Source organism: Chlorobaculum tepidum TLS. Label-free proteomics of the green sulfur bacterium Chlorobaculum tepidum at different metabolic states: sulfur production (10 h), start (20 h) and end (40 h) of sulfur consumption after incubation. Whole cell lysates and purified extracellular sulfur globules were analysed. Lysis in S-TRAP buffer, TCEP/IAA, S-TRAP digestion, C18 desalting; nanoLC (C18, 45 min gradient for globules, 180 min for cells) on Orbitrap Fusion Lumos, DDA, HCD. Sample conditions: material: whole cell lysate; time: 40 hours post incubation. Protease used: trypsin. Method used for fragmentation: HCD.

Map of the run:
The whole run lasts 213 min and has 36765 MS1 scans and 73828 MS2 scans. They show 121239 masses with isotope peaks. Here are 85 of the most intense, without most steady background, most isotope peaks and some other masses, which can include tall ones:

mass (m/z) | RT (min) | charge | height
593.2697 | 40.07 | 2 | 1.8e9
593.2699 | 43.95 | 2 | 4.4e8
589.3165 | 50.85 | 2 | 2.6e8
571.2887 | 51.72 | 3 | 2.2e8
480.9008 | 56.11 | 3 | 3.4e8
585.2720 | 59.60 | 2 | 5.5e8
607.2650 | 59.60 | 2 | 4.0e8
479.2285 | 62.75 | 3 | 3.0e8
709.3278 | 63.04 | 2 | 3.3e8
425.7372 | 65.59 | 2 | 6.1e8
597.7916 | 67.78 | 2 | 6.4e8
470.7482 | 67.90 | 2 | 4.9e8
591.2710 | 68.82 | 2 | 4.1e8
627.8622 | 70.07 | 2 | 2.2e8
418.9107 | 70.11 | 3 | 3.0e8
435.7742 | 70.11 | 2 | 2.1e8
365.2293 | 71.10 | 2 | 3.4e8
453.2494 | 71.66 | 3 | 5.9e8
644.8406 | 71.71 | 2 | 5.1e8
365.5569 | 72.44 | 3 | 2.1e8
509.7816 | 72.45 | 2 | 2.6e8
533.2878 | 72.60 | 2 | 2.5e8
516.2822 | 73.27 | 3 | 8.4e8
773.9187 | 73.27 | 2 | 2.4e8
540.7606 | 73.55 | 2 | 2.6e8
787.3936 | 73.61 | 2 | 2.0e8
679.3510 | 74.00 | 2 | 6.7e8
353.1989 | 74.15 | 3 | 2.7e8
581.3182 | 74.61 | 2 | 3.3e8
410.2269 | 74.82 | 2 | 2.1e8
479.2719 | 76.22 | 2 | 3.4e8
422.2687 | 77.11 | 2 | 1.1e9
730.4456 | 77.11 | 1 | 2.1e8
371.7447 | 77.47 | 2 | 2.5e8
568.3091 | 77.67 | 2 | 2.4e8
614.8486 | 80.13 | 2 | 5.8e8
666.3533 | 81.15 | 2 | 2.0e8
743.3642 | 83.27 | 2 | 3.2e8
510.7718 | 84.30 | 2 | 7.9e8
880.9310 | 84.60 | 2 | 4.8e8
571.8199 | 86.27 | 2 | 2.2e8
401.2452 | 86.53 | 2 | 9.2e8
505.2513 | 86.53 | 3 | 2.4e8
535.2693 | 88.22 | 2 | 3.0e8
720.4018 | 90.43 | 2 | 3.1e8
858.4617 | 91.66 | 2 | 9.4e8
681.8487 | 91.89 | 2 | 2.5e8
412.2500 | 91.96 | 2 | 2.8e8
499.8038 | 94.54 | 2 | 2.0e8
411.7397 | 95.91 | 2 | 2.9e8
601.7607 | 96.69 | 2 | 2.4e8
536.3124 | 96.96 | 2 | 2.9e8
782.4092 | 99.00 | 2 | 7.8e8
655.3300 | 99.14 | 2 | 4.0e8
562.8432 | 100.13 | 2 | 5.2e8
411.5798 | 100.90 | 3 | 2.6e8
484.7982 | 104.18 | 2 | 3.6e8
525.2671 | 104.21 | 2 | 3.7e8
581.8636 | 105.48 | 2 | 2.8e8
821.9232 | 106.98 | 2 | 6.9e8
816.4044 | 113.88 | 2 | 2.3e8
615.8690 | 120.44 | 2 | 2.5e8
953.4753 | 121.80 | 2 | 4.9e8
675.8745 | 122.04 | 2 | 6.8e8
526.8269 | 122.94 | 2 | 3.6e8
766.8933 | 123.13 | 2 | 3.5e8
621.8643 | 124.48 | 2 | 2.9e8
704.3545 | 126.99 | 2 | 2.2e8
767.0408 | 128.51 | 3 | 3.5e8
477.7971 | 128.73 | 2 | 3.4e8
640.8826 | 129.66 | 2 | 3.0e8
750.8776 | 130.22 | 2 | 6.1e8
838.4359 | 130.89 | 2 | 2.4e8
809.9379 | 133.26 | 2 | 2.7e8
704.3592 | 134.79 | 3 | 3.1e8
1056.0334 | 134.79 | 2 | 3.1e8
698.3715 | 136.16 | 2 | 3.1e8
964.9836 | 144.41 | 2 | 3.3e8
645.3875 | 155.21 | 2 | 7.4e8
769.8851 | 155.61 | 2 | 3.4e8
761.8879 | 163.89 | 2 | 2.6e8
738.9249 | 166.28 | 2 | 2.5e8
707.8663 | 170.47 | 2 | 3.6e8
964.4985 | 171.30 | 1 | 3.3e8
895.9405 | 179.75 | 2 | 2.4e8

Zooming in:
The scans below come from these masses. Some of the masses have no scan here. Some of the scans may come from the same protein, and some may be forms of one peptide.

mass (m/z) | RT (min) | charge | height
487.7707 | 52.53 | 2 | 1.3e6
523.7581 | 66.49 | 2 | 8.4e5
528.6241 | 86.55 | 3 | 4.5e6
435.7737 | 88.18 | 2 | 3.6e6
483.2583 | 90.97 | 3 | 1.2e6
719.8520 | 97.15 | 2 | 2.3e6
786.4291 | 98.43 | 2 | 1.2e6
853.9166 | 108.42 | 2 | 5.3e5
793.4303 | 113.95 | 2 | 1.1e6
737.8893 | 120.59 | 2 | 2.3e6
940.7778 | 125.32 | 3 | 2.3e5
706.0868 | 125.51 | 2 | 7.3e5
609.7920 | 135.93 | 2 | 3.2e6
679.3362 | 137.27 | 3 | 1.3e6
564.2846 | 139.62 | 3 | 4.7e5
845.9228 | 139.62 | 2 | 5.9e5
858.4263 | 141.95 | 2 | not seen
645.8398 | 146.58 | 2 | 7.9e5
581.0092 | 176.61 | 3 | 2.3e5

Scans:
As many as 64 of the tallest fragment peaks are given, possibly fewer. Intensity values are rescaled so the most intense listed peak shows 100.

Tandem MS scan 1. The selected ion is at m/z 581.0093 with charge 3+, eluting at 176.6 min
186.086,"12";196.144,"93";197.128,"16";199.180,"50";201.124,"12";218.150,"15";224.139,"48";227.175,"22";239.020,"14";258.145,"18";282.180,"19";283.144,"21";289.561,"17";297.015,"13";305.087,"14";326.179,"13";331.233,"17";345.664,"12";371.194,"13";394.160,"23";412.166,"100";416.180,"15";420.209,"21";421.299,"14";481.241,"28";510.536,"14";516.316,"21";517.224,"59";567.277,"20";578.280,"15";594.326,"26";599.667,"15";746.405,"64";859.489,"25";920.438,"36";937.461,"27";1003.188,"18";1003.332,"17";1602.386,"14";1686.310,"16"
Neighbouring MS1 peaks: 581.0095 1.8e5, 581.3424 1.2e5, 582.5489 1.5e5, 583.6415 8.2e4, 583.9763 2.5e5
Assignment: LIVSIVDAAITEANIAK
Chance of being right: 90%
Competing matches: -
Annotated peaks: 218.150 = y2 +AK, 331.233 = y3 +I, 516.316 = y5 +AN, 746.405 = y7 +TE, 859.489 = y8 +I, 227.175 = b2 +LI, 201.124 = y2-NH3, 199.180 = a2, 371.194 = internal DAAI, 416.180 = internal TEAN

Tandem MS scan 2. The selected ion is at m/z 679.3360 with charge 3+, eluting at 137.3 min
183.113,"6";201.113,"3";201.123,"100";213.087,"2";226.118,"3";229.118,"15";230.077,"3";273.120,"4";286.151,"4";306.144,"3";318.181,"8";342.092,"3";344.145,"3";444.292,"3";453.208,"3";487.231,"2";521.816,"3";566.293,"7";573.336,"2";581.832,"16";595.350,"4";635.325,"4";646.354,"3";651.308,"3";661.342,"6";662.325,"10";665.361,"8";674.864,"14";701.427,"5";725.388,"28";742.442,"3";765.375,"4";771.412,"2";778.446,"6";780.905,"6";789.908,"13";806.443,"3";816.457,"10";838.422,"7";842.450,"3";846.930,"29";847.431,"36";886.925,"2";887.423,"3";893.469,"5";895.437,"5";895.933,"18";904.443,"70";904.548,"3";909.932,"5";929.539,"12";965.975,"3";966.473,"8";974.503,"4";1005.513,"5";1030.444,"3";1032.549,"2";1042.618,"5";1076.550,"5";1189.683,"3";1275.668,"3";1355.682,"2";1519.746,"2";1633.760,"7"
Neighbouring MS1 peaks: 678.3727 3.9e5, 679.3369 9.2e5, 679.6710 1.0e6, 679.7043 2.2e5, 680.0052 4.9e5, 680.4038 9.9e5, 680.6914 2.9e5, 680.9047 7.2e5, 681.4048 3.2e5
Assignment: DIDNETGELRDIVLYDR
Chance of being right: 99%
Competing matches: -
Annotated peaks: 453.208 = y3 +YDR, 566.293 = y4 +L, 665.361 = y5 +V, 778.446 = y6 +I, 893.469 = y7 +D, 581.832 = y9²⁺ +LR, 646.354 = y10²⁺ +E, 674.864 = y11²⁺ +G, 725.388 = y12²⁺ +T, 789.908 = y13²⁺ +E, 846.930 = y14²⁺ +N, 904.443 = y15²⁺ +D, 229.118 = b2 +DI, 344.145 = b3 +D, 273.120 = y2-NH3, 1032.549 = y8-NH3, 780.905 = y13-H2O²⁺, 838.422 = y14-NH3²⁺, 895.437 = y15-H2O²⁺, 895.933 = y15-NH3²⁺, 201.123 = a2, 230.077 = internal DN, 847.431 = y14²⁺ iso1

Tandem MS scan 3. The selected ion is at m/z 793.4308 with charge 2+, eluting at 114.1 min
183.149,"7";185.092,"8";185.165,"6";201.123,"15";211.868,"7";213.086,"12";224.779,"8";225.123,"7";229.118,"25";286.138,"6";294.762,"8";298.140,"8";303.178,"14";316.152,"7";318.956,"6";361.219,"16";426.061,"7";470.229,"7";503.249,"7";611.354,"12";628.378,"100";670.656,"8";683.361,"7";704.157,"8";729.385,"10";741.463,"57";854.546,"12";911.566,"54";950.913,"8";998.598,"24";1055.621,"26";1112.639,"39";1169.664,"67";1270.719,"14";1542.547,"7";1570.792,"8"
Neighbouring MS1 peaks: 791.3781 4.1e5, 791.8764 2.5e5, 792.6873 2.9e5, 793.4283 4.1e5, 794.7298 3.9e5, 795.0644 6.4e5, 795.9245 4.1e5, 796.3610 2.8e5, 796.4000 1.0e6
Assignment: IDSTGGGSGILPAVSVR
Chance of being right: 99%
Competing matches: -
Annotated peaks: 361.219 = y3 +SVR, 628.378 = y6 +PAV, 741.463 = y7 +L, 854.546 = y8 +I, 911.566 = y9 +G, 998.598 = y10 +S, 1055.621 = y11 +G, 1112.639 = y12 +G, 1169.664 = y13 +G, 1270.719 = y14 +T, 229.118 = b2 +ID, 316.152 = b3 +S, 611.354 = y6-NH3, 298.140 = b3-H2O, 201.123 = a2

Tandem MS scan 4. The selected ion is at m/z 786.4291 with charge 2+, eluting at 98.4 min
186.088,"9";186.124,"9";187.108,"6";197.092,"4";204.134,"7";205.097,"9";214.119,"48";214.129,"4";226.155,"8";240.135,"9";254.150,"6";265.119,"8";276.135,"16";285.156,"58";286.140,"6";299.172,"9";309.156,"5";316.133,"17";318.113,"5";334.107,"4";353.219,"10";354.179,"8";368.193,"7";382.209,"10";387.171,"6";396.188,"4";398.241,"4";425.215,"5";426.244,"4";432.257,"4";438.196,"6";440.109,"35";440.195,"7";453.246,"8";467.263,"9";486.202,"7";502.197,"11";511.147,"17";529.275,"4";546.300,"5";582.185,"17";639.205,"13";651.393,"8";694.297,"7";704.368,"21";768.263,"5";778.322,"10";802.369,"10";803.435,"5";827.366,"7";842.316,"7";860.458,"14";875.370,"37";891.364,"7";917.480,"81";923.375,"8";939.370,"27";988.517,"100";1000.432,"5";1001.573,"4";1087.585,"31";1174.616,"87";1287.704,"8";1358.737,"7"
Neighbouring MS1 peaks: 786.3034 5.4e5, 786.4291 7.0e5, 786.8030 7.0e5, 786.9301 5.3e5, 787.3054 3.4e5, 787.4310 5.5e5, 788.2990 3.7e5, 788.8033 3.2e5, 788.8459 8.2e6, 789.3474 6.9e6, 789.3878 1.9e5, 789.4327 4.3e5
Assignment: VNAISVAGGVSANSGLR
Chance of being right: 99%
Competing matches: -
Annotated peaks: 432.257 = y4, 546.300 = y5 +N, 704.368 = y7 +SA, 803.435 = y8 +V, 860.458 = y9 +G, 917.480 = y10 +G, 988.517 = y11 +A, 1087.585 = y12 +V, 1174.616 = y13 +S, 1287.704 = y14 +I, 1358.737 = y15 +A, 214.119 = b2 +VN, 285.156 = b3 +A, 398.241 = b4 +I, 529.275 = y5-NH3, 197.092 = b2-NH3, 467.263 = b5-H2O, 186.124 = a2, 186.088 = internal NA, 187.108 = internal SV, 299.172 = internal NAI
Apparently also in the isolation window: ADM[+15.9949]PAMPPGGM[+15.9949]GGGMY, charge 2, m/z 786.31; its peaks: 334.107 = b3, 502.197 = b5, 842.316 = y9, 939.370 = y10

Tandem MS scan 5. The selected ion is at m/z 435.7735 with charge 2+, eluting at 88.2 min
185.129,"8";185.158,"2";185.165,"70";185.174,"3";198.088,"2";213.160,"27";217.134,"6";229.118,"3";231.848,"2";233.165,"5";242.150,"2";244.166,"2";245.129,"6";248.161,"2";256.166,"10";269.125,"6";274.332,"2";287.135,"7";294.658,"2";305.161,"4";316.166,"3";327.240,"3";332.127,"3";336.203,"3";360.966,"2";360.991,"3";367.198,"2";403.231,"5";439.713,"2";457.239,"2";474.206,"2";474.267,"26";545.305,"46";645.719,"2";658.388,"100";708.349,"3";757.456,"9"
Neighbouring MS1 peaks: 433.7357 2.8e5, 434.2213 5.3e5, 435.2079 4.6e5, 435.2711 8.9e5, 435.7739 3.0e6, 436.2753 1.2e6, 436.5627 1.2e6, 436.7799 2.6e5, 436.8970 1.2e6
Assignment: LVLAAVER
Chance of being right: 99%
Competing matches: -
Annotated peaks: 403.231 = y3 +VER, 474.267 = y4 +A, 545.305 = y5 +A, 658.388 = y6 +L, 757.456 = y7 +V, 213.160 = b2 +LV, 287.135 = y2-NH3, 457.239 = y4-NH3, 185.165 = a2, 185.129 = internal LA, 229.118 = internal VE, 242.150 = internal AAV, 256.166 = internal LAA

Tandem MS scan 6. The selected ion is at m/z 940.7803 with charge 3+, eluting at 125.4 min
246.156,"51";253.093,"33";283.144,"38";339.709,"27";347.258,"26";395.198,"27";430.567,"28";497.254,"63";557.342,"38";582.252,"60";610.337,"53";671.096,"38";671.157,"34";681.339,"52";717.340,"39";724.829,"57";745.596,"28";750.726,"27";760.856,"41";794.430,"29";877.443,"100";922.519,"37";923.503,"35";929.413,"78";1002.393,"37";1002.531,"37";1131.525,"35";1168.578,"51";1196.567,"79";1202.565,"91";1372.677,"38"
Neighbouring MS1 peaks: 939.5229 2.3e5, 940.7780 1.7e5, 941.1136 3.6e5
Assignment: FYYSRPDAPVHDAVADDIAAEAAEAR
Chance of being right: 90%
Competing matches: -
Annotated peaks: 246.156 = y2 +AR, 1131.525 = y11, 1202.565 = y12 +A, 1372.677 = y14 +AV, 717.340 = b5, 929.413 = b7 +PD, 1196.567 = b10 +APV, 724.829 = b12²⁺ +HD, 283.144 = a2, 1168.578 = a10

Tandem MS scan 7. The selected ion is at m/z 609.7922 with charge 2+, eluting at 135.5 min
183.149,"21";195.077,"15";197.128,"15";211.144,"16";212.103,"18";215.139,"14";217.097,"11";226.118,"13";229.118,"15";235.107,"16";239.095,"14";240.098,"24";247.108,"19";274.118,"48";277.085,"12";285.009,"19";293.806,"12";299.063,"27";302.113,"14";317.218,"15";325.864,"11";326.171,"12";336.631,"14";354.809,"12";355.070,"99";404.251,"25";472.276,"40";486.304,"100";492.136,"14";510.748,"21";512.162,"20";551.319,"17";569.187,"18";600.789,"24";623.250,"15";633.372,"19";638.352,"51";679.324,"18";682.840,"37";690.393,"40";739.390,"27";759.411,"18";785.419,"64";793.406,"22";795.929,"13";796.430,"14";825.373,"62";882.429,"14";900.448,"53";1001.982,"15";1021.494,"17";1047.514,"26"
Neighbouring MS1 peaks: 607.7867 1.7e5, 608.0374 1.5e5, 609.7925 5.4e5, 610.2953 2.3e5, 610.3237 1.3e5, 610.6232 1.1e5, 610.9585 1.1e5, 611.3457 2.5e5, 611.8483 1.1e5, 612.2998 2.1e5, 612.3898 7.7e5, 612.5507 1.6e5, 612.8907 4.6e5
Assignment: GNFDFSFSGLK
Chance of being right: 99%
Competing matches: -
Annotated peaks: 317.218 = y3 +GLK, 404.251 = y4 +S, 551.319 = y5 +F, 638.352 = y6 +S, 785.419 = y7 +F, 900.448 = y8 +D, 1047.514 = y9 +F, 882.429 = y8-H2O, 302.113 = b3-NH3, 600.789 = precursor-H2O²⁺

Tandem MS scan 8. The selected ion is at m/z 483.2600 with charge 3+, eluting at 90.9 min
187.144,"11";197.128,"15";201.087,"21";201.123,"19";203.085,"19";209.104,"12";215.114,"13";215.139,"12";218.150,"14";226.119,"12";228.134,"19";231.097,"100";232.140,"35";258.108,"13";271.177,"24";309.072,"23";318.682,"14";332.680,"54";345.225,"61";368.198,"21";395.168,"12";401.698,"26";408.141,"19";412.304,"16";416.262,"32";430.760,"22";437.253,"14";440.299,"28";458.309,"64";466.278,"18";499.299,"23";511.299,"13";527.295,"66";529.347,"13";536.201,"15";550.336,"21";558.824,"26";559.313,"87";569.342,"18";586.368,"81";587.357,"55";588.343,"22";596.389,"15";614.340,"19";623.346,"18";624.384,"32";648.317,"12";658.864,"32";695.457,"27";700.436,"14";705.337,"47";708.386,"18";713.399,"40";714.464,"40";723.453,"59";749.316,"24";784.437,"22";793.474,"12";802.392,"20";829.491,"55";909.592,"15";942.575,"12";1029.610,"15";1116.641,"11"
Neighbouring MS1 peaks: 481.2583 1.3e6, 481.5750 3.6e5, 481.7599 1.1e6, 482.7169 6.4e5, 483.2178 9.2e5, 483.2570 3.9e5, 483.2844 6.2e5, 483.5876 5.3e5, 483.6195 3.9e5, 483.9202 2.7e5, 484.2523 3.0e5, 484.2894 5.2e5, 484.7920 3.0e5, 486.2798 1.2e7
Assignment: MAESSIDKGIAGLR
Chance of being right: 90%
Competing matches: -
Annotated peaks: 345.225 = y3 +GLR, 416.262 = y4 +A, 529.347 = y5 +I, 586.368 = y6 +G, 714.464 = y7 +K, 829.491 = y8 +D, 942.575 = y9 +I, 1029.610 = y10 +S, 1116.641 = y11 +S, 558.824 = y11²⁺, 623.346 = y12²⁺ +E, 658.864 = y13²⁺ +A, 203.085 = b2 +MA, 271.177 = y2-NH3, 569.342 = y6-NH3, 614.340 = y12-H2O²⁺
Apparently also in the isolation window: M[+15.9949]KQETDLELLGR, charge 3, m/z 483.59; its peaks: 232.140 = y2, 458.309 = y4, 587.357 = y5, 700.436 = y6, 749.316 = b6

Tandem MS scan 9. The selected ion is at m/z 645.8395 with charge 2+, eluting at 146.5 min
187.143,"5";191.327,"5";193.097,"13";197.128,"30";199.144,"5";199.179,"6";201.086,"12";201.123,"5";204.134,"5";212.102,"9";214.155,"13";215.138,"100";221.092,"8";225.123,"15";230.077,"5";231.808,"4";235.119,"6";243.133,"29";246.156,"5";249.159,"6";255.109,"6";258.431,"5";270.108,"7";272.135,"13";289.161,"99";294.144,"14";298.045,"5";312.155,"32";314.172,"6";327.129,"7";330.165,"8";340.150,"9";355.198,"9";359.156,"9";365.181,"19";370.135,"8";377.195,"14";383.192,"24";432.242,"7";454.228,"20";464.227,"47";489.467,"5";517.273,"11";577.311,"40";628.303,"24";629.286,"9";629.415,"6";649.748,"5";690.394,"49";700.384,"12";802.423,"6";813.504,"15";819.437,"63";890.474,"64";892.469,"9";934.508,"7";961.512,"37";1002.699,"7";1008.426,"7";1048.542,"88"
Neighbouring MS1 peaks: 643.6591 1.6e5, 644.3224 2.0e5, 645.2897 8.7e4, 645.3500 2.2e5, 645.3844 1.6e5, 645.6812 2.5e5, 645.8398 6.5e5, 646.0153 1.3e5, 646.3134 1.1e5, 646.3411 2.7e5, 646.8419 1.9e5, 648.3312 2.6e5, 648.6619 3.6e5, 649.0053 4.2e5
Assignment: ELSAAELLSMAR
Chance of being right: 99%
Competing matches: -
Annotated peaks: 246.156 = y2 +AR, 377.195 = y3 +M, 464.227 = y4 +S, 577.311 = y5 +L, 690.394 = y6 +L, 819.437 = y7 +E, 890.474 = y8 +A, 961.512 = y9 +A, 1048.542 = y10 +S, 243.133 = b2 +EL, 330.165 = b3 +S, 225.123 = b2-H2O, 312.155 = b3-H2O, 383.192 = b4-H2O, 454.228 = b5-H2O, 215.138 = a2, 201.086 = internal AE, 201.123 = internal LS, 314.172 = internal AEL, 359.156 = internal SAAE

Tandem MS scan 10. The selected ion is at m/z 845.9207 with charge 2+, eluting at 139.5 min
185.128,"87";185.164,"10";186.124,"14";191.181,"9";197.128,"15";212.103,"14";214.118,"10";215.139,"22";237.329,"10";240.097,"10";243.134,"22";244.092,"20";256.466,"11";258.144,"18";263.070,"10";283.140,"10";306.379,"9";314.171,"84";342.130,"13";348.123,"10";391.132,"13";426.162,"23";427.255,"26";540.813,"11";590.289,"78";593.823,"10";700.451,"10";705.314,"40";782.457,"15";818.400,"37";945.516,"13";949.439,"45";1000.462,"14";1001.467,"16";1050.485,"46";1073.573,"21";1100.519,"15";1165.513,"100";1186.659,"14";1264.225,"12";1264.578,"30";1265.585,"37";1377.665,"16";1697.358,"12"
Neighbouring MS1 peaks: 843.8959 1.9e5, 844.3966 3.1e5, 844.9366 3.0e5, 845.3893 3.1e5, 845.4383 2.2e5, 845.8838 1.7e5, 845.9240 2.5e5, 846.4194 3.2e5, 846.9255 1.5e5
Assignment: AIELVDTMIDNATER
Chance of being right: 99%
Competing matches: -
Annotated peaks: 590.289 = y5, 705.314 = y6 +D, 818.400 = y7 +I, 949.439 = y8 +M, 1050.485 = y9 +T, 1165.513 = y10 +D, 1264.578 = y11 +V, 1377.665 = y12 +L, 185.128 = b2 +AI, 314.171 = b3 +E, 427.255 = b4 +L, 215.139 = internal IE-CO, 243.134 = internal IE, 348.123 = internal DTM, 1265.585 = y11 iso1

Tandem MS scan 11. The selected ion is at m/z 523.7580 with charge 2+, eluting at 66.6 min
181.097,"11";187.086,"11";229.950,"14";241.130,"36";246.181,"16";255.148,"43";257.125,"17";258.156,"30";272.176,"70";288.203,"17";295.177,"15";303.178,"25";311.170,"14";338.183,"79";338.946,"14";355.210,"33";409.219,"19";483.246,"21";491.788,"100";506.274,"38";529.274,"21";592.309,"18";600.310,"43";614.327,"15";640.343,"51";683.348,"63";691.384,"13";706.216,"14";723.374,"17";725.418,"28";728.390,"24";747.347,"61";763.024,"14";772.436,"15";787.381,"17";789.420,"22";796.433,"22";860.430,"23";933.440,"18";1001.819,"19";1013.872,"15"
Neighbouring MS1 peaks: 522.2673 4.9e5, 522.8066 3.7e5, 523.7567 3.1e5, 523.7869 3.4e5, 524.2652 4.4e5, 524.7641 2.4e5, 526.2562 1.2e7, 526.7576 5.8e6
Assignment: WIM[+15.9949]APEQR
Chance of being right: 99%
Competing matches: -
Annotated peaks: 303.178 = y2 +QR, 529.274 = y4 +PE, 600.310 = y5 +A, 747.347 = y6 +M[+15.9949], 860.430 = y7 +I, 683.348 = y6-CH4SO, 796.433 = y7-CH4SO, 272.176 = a2
Apparently also in the isolation window: TRPVADM[+15.9949]LK, charge 2, m/z 523.79; its peaks: 258.156 = b2, 355.210 = b3, 640.343 = b6, 787.381 = b7, 789.420 = y7

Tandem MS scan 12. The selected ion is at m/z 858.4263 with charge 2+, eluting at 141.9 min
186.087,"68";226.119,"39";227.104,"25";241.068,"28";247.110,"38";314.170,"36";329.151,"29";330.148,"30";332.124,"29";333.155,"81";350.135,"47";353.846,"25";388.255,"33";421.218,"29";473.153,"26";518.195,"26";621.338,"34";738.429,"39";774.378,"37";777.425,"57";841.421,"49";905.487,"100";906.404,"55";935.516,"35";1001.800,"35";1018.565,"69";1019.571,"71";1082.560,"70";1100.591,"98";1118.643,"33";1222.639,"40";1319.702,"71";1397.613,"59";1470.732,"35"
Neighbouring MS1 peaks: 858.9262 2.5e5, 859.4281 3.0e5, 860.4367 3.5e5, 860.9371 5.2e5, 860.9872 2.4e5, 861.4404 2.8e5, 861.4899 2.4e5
Assignment: NAFSDVIQGYSIM[+15.9949]VR
Chance of being right: 90%
Competing matches: -
Annotated peaks: 421.218 = y3 +M[+15.9949]VR, 621.338 = y5 +SI, 841.421 = y7 +GY, 1082.560 = y9 +IQ, 186.087 = b2 +NA, 333.155 = b3 +F, 777.425 = y7-CH4SO, 905.487 = y8-CH4SO, 1018.565 = y9-CH4SO, 332.124 = internal FSD-H2O, 350.135 = internal FSD, 1019.571 = y9-CH4SO iso1

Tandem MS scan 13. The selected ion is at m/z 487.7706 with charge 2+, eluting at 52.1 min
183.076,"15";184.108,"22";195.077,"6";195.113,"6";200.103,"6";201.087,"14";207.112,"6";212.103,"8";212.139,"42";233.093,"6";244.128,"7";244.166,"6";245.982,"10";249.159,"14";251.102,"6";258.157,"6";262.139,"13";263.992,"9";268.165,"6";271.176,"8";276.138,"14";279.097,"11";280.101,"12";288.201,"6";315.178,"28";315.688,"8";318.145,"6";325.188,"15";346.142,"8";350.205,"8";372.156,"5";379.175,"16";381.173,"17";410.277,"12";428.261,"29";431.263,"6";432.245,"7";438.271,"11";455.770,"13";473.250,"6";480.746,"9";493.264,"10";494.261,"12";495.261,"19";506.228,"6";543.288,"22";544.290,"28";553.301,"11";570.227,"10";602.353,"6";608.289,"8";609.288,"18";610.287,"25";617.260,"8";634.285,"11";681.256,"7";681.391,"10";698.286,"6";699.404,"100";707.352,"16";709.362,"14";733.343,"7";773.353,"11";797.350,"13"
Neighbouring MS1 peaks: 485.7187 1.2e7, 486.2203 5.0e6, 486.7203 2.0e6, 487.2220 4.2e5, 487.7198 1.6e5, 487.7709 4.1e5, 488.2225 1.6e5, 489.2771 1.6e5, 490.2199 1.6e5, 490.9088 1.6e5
Assignment: M[+15.9949]KPGLGIDK
Chance of being right: 99%
Competing matches: -
Annotated peaks: 262.139 = y2 +DK, 432.245 = y4 +GI, 602.353 = y6 +GL, 699.404 = y7 +P, 350.205 = y7²⁺, 276.138 = b2 +M[+15.9949]K, 244.128 = y2-H2O, 681.391 = y7-H2O, 212.139 = b2-CH4SO, 455.770 = precursor-CH4SO²⁺, 268.165 = internal PGL, 325.188 = internal PGLG, 438.271 = internal PGLGI, 553.301 = internal PGLGID

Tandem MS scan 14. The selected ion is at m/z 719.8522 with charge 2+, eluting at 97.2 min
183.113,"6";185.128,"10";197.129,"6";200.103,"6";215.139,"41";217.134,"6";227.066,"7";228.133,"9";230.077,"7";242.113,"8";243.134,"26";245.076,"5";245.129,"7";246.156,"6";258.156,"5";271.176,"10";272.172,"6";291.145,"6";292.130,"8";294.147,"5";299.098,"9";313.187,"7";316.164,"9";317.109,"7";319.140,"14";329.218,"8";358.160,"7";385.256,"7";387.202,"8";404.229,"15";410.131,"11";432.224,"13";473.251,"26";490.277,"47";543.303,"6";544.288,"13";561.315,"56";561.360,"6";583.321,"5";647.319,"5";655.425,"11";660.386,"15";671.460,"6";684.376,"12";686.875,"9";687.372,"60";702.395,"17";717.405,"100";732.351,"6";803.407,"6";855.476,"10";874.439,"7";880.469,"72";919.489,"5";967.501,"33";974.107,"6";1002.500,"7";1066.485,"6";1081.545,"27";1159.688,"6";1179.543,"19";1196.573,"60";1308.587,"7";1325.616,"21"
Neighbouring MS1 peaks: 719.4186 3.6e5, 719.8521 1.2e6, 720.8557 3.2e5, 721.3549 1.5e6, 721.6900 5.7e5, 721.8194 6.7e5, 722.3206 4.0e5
Assignment: IEDNSYGVAPFAR
Chance of being right: 99%
Competing matches: -
Annotated peaks: 246.156 = y2 +AR, 490.277 = y4 +PF, 561.315 = y5 +A, 660.386 = y6 +V, 717.405 = y7 +G, 880.469 = y8 +Y, 967.501 = y9 +S, 1081.545 = y10 +N, 1196.573 = y11 +D, 1325.616 = y12 +E, 243.134 = b2 +IE, 358.160 = b3 +D, 473.251 = y4-NH3, 544.288 = y5-NH3, 432.224 = y8-NH3²⁺, 1179.543 = y11-NH3, 1308.587 = y12-NH3, 215.139 = a2, 217.134 = internal PF-CO, 227.066 = internal ED-H2O, 228.133 = internal GVA, 230.077 = internal DN, 245.076 = internal ED, 245.129 = internal PF, 299.098 = internal DNS-H2O, 316.164 = internal APF, 317.109 = internal DNS, 387.202 = internal APFA

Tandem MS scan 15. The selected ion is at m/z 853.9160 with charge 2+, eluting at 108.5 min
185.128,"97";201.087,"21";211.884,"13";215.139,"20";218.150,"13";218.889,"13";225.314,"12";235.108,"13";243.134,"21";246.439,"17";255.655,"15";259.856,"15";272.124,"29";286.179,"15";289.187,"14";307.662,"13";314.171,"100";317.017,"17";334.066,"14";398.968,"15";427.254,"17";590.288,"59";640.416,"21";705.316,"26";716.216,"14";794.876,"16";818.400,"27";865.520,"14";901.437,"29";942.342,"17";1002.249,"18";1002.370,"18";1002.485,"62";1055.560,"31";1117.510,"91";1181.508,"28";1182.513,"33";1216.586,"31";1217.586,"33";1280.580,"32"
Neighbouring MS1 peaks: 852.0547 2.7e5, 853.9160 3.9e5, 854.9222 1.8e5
Against scan 10, the neutral mass is about 15.99 Da heavier. Shared peaks include that scan's b2, b3, b4, y5, y6 and y7. Moved by the same mass: that scan's y10 to 1181.508, y11 to 1280.580.
Assignment: AIELVDTM[+15.9949]IDNATER
Chance of being right: 99%
Competing matches: -
Annotated peaks: 590.288 = y5, 705.316 = y6 +D, 818.400 = y7 +I, 1181.508 = y10 +DTM[+15.9949], 1280.580 = y11 +V, 185.128 = b2 +AI, 314.171 = b3 +E, 427.254 = b4 +L, 901.437 = y8-CH4SO, 1002.485 = y9-CH4SO, 1117.510 = y10-CH4SO, 1216.586 = y11-CH4SO, 286.179 = a3, 1182.513 = y10 iso1, 1217.586 = y11-CH4SO iso1

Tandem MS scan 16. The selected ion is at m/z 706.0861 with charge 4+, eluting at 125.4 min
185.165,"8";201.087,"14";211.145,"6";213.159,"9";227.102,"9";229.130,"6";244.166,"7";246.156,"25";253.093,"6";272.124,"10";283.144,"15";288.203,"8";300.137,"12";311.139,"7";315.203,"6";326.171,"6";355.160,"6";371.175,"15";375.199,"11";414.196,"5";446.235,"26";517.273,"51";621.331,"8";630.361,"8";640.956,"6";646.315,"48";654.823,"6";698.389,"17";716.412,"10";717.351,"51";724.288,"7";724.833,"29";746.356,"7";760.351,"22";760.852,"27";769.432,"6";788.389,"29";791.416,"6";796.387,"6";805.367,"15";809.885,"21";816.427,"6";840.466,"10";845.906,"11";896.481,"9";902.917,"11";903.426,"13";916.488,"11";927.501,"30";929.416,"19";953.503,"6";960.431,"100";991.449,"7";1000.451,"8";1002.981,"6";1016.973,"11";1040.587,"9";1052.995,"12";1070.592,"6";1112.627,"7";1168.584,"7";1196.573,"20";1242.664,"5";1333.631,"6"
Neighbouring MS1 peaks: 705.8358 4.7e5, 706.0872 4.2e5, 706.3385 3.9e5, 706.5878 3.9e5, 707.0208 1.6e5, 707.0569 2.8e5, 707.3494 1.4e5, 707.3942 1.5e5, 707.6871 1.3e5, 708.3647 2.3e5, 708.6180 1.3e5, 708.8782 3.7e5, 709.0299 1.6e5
Assignment: FYYSRPDAPVHDAVADDIAAEAAEAR isolated at M+1
Chance of being right: 99%
Competing matches: -
Annotated peaks: 246.156 = y2 +AR, 375.199 = y3 +E, 446.235 = y4 +A, 517.273 = y5 +A, 646.315 = y6 +E, 717.351 = y7 +A, 788.389 = y8 +A, 311.139 = b2 +FY, 929.416 = b7, 1000.451 = b8 +A, 1196.573 = b10 +PV, 1333.631 = b11 +H, 724.833 = b12²⁺ +D, 760.351 = b13²⁺ +A, 809.885 = b14²⁺ +V, 902.917 = b16²⁺ +AD, 960.431 = b17²⁺ +D, 1016.973 = b18²⁺ +I, 229.130 = y2-NH3, 283.144 = a2, 1168.584 = a10, 201.087 = internal AE, 253.093 = internal HD, 272.124 = internal AAE, 760.852 = b13²⁺ iso1, 903.426 = b16²⁺ iso1

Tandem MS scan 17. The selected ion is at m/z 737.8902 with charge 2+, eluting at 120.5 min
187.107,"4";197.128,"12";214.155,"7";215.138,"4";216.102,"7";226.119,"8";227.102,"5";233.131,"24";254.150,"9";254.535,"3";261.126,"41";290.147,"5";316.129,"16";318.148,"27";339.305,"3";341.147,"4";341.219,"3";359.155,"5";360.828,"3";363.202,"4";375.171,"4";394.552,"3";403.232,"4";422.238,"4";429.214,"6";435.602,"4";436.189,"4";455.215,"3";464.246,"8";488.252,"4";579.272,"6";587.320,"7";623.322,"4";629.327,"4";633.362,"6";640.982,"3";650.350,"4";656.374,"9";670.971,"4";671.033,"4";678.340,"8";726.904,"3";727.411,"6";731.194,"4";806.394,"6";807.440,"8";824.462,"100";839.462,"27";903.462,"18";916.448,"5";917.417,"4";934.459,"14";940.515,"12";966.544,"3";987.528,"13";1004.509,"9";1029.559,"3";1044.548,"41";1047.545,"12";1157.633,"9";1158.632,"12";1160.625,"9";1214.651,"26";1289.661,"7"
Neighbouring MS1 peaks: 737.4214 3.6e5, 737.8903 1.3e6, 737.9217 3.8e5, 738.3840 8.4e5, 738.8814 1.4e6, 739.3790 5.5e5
Assignment: M[+15.9949]LGLGYPAGPVIDR
Chance of being right: 99%
Competing matches: -
Annotated peaks: 290.147 = y2 +DR, 403.232 = y3 +I, 656.374 = y6 +GPV, 727.411 = y7 +A, 824.462 = y8 +P, 987.528 = y9 +Y, 1044.548 = y10 +G, 1157.633 = y11 +L, 1214.651 = y12 +G, 261.126 = b2 +M[+15.9949]L, 318.148 = b3 +G, 488.252 = b5 +LG, 807.440 = y8-NH3, 197.128 = b2-CH4SO, 254.150 = b3-CH4SO, 587.320 = b6-CH4SO, 233.131 = a2, 226.119 = internal PAG, 341.219 = internal LGLG, 422.238 = internal PAGPV, 1158.632 = y11 iso1
Apparently also in the isolation window: WELLQQVDTSTR, charge 2, m/z 738.38; its peaks: 316.129 = b2, 429.214 = b3, 464.246 = y4, 579.272 = y5, 678.340 = y6, 934.459 = y8, 1047.545 = y9, 1160.625 = y10

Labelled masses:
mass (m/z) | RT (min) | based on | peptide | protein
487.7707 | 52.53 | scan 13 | M[+15.9949]KPGLGIDK | Membrane protein, putative (Q8KEE9)
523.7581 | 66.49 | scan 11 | WIM[+15.9949]APEQR | VWFA domain-containing protein (Q8KA89)
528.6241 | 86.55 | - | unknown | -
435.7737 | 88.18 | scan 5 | LVLAAVER | etfA
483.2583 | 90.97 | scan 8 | MAESSIDKGIAGLR | Membrane protein, putative (Q8KEE9)
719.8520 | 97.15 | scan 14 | IEDNSYGVAPFAR | tsaD
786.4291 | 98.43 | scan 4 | VNAISVAGGVSANSGLR | tsaD
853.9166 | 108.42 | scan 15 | AIELVDTM[+15.9949]IDNATER | Membrane protein, putative (Q8KEE9)
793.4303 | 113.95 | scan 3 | IDSTGGGSGILPAVSVR | VWFA domain-containing protein (Q8KA89)
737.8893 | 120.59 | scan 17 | M[+15.9949]LGLGYPAGPVIDR | tsaD
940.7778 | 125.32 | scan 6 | FYYSRPDAPVHDAVADDIAAEAAEAR | VWFA domain-containing protein (Q8KA89)
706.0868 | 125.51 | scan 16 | FYYSRPDAPVHDAVADDIAAEAAEAR isolated at M+1 | VWFA domain-containing protein (Q8KA89)
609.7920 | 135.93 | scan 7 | GNFDFSFSGLK | tsaD
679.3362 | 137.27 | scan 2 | DIDNETGELRDIVLYDR | Membrane protein, putative (Q8KEE9)
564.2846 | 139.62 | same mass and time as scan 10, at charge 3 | AIELVDTMIDNATER | Membrane protein, putative (Q8KEE9)
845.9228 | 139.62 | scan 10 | AIELVDTMIDNATER | Membrane protein, putative (Q8KEE9)
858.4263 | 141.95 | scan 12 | NAFSDVIQGYSIM[+15.9949]VR | Membrane protein, putative (Q8KEE9)
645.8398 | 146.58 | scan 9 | ELSAAELLSMAR | Membrane protein, putative (Q8KEE9)
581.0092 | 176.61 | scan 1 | LIVSIVDAAITEANIAK | tsaD

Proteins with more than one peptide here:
- Scans 1, 4, 7, 14 and 17: 5 peptides of tRNA N6-adenosine threonylcarbamoyltransferase (tsaD, Q8KGA4). These scans cover residues 52-68, 174-187, 215-225, 272-288 and 332-344 of its 353 residues.
- Scans 2, 8, 9, 10, 12, 13 and 15: 6 peptides of Membrane protein, putative (CT0740, Q8KEE9). These scans cover residues 149-189, 267-278, 286-299 and 328-342 of its 452 residues.
- Scans 3, 6, 11 and 16: 3 peptides of VWFA domain-containing protein (CT2279, Q8KA89). These scans cover residues 36-52 and 270-303 of its 335 residues.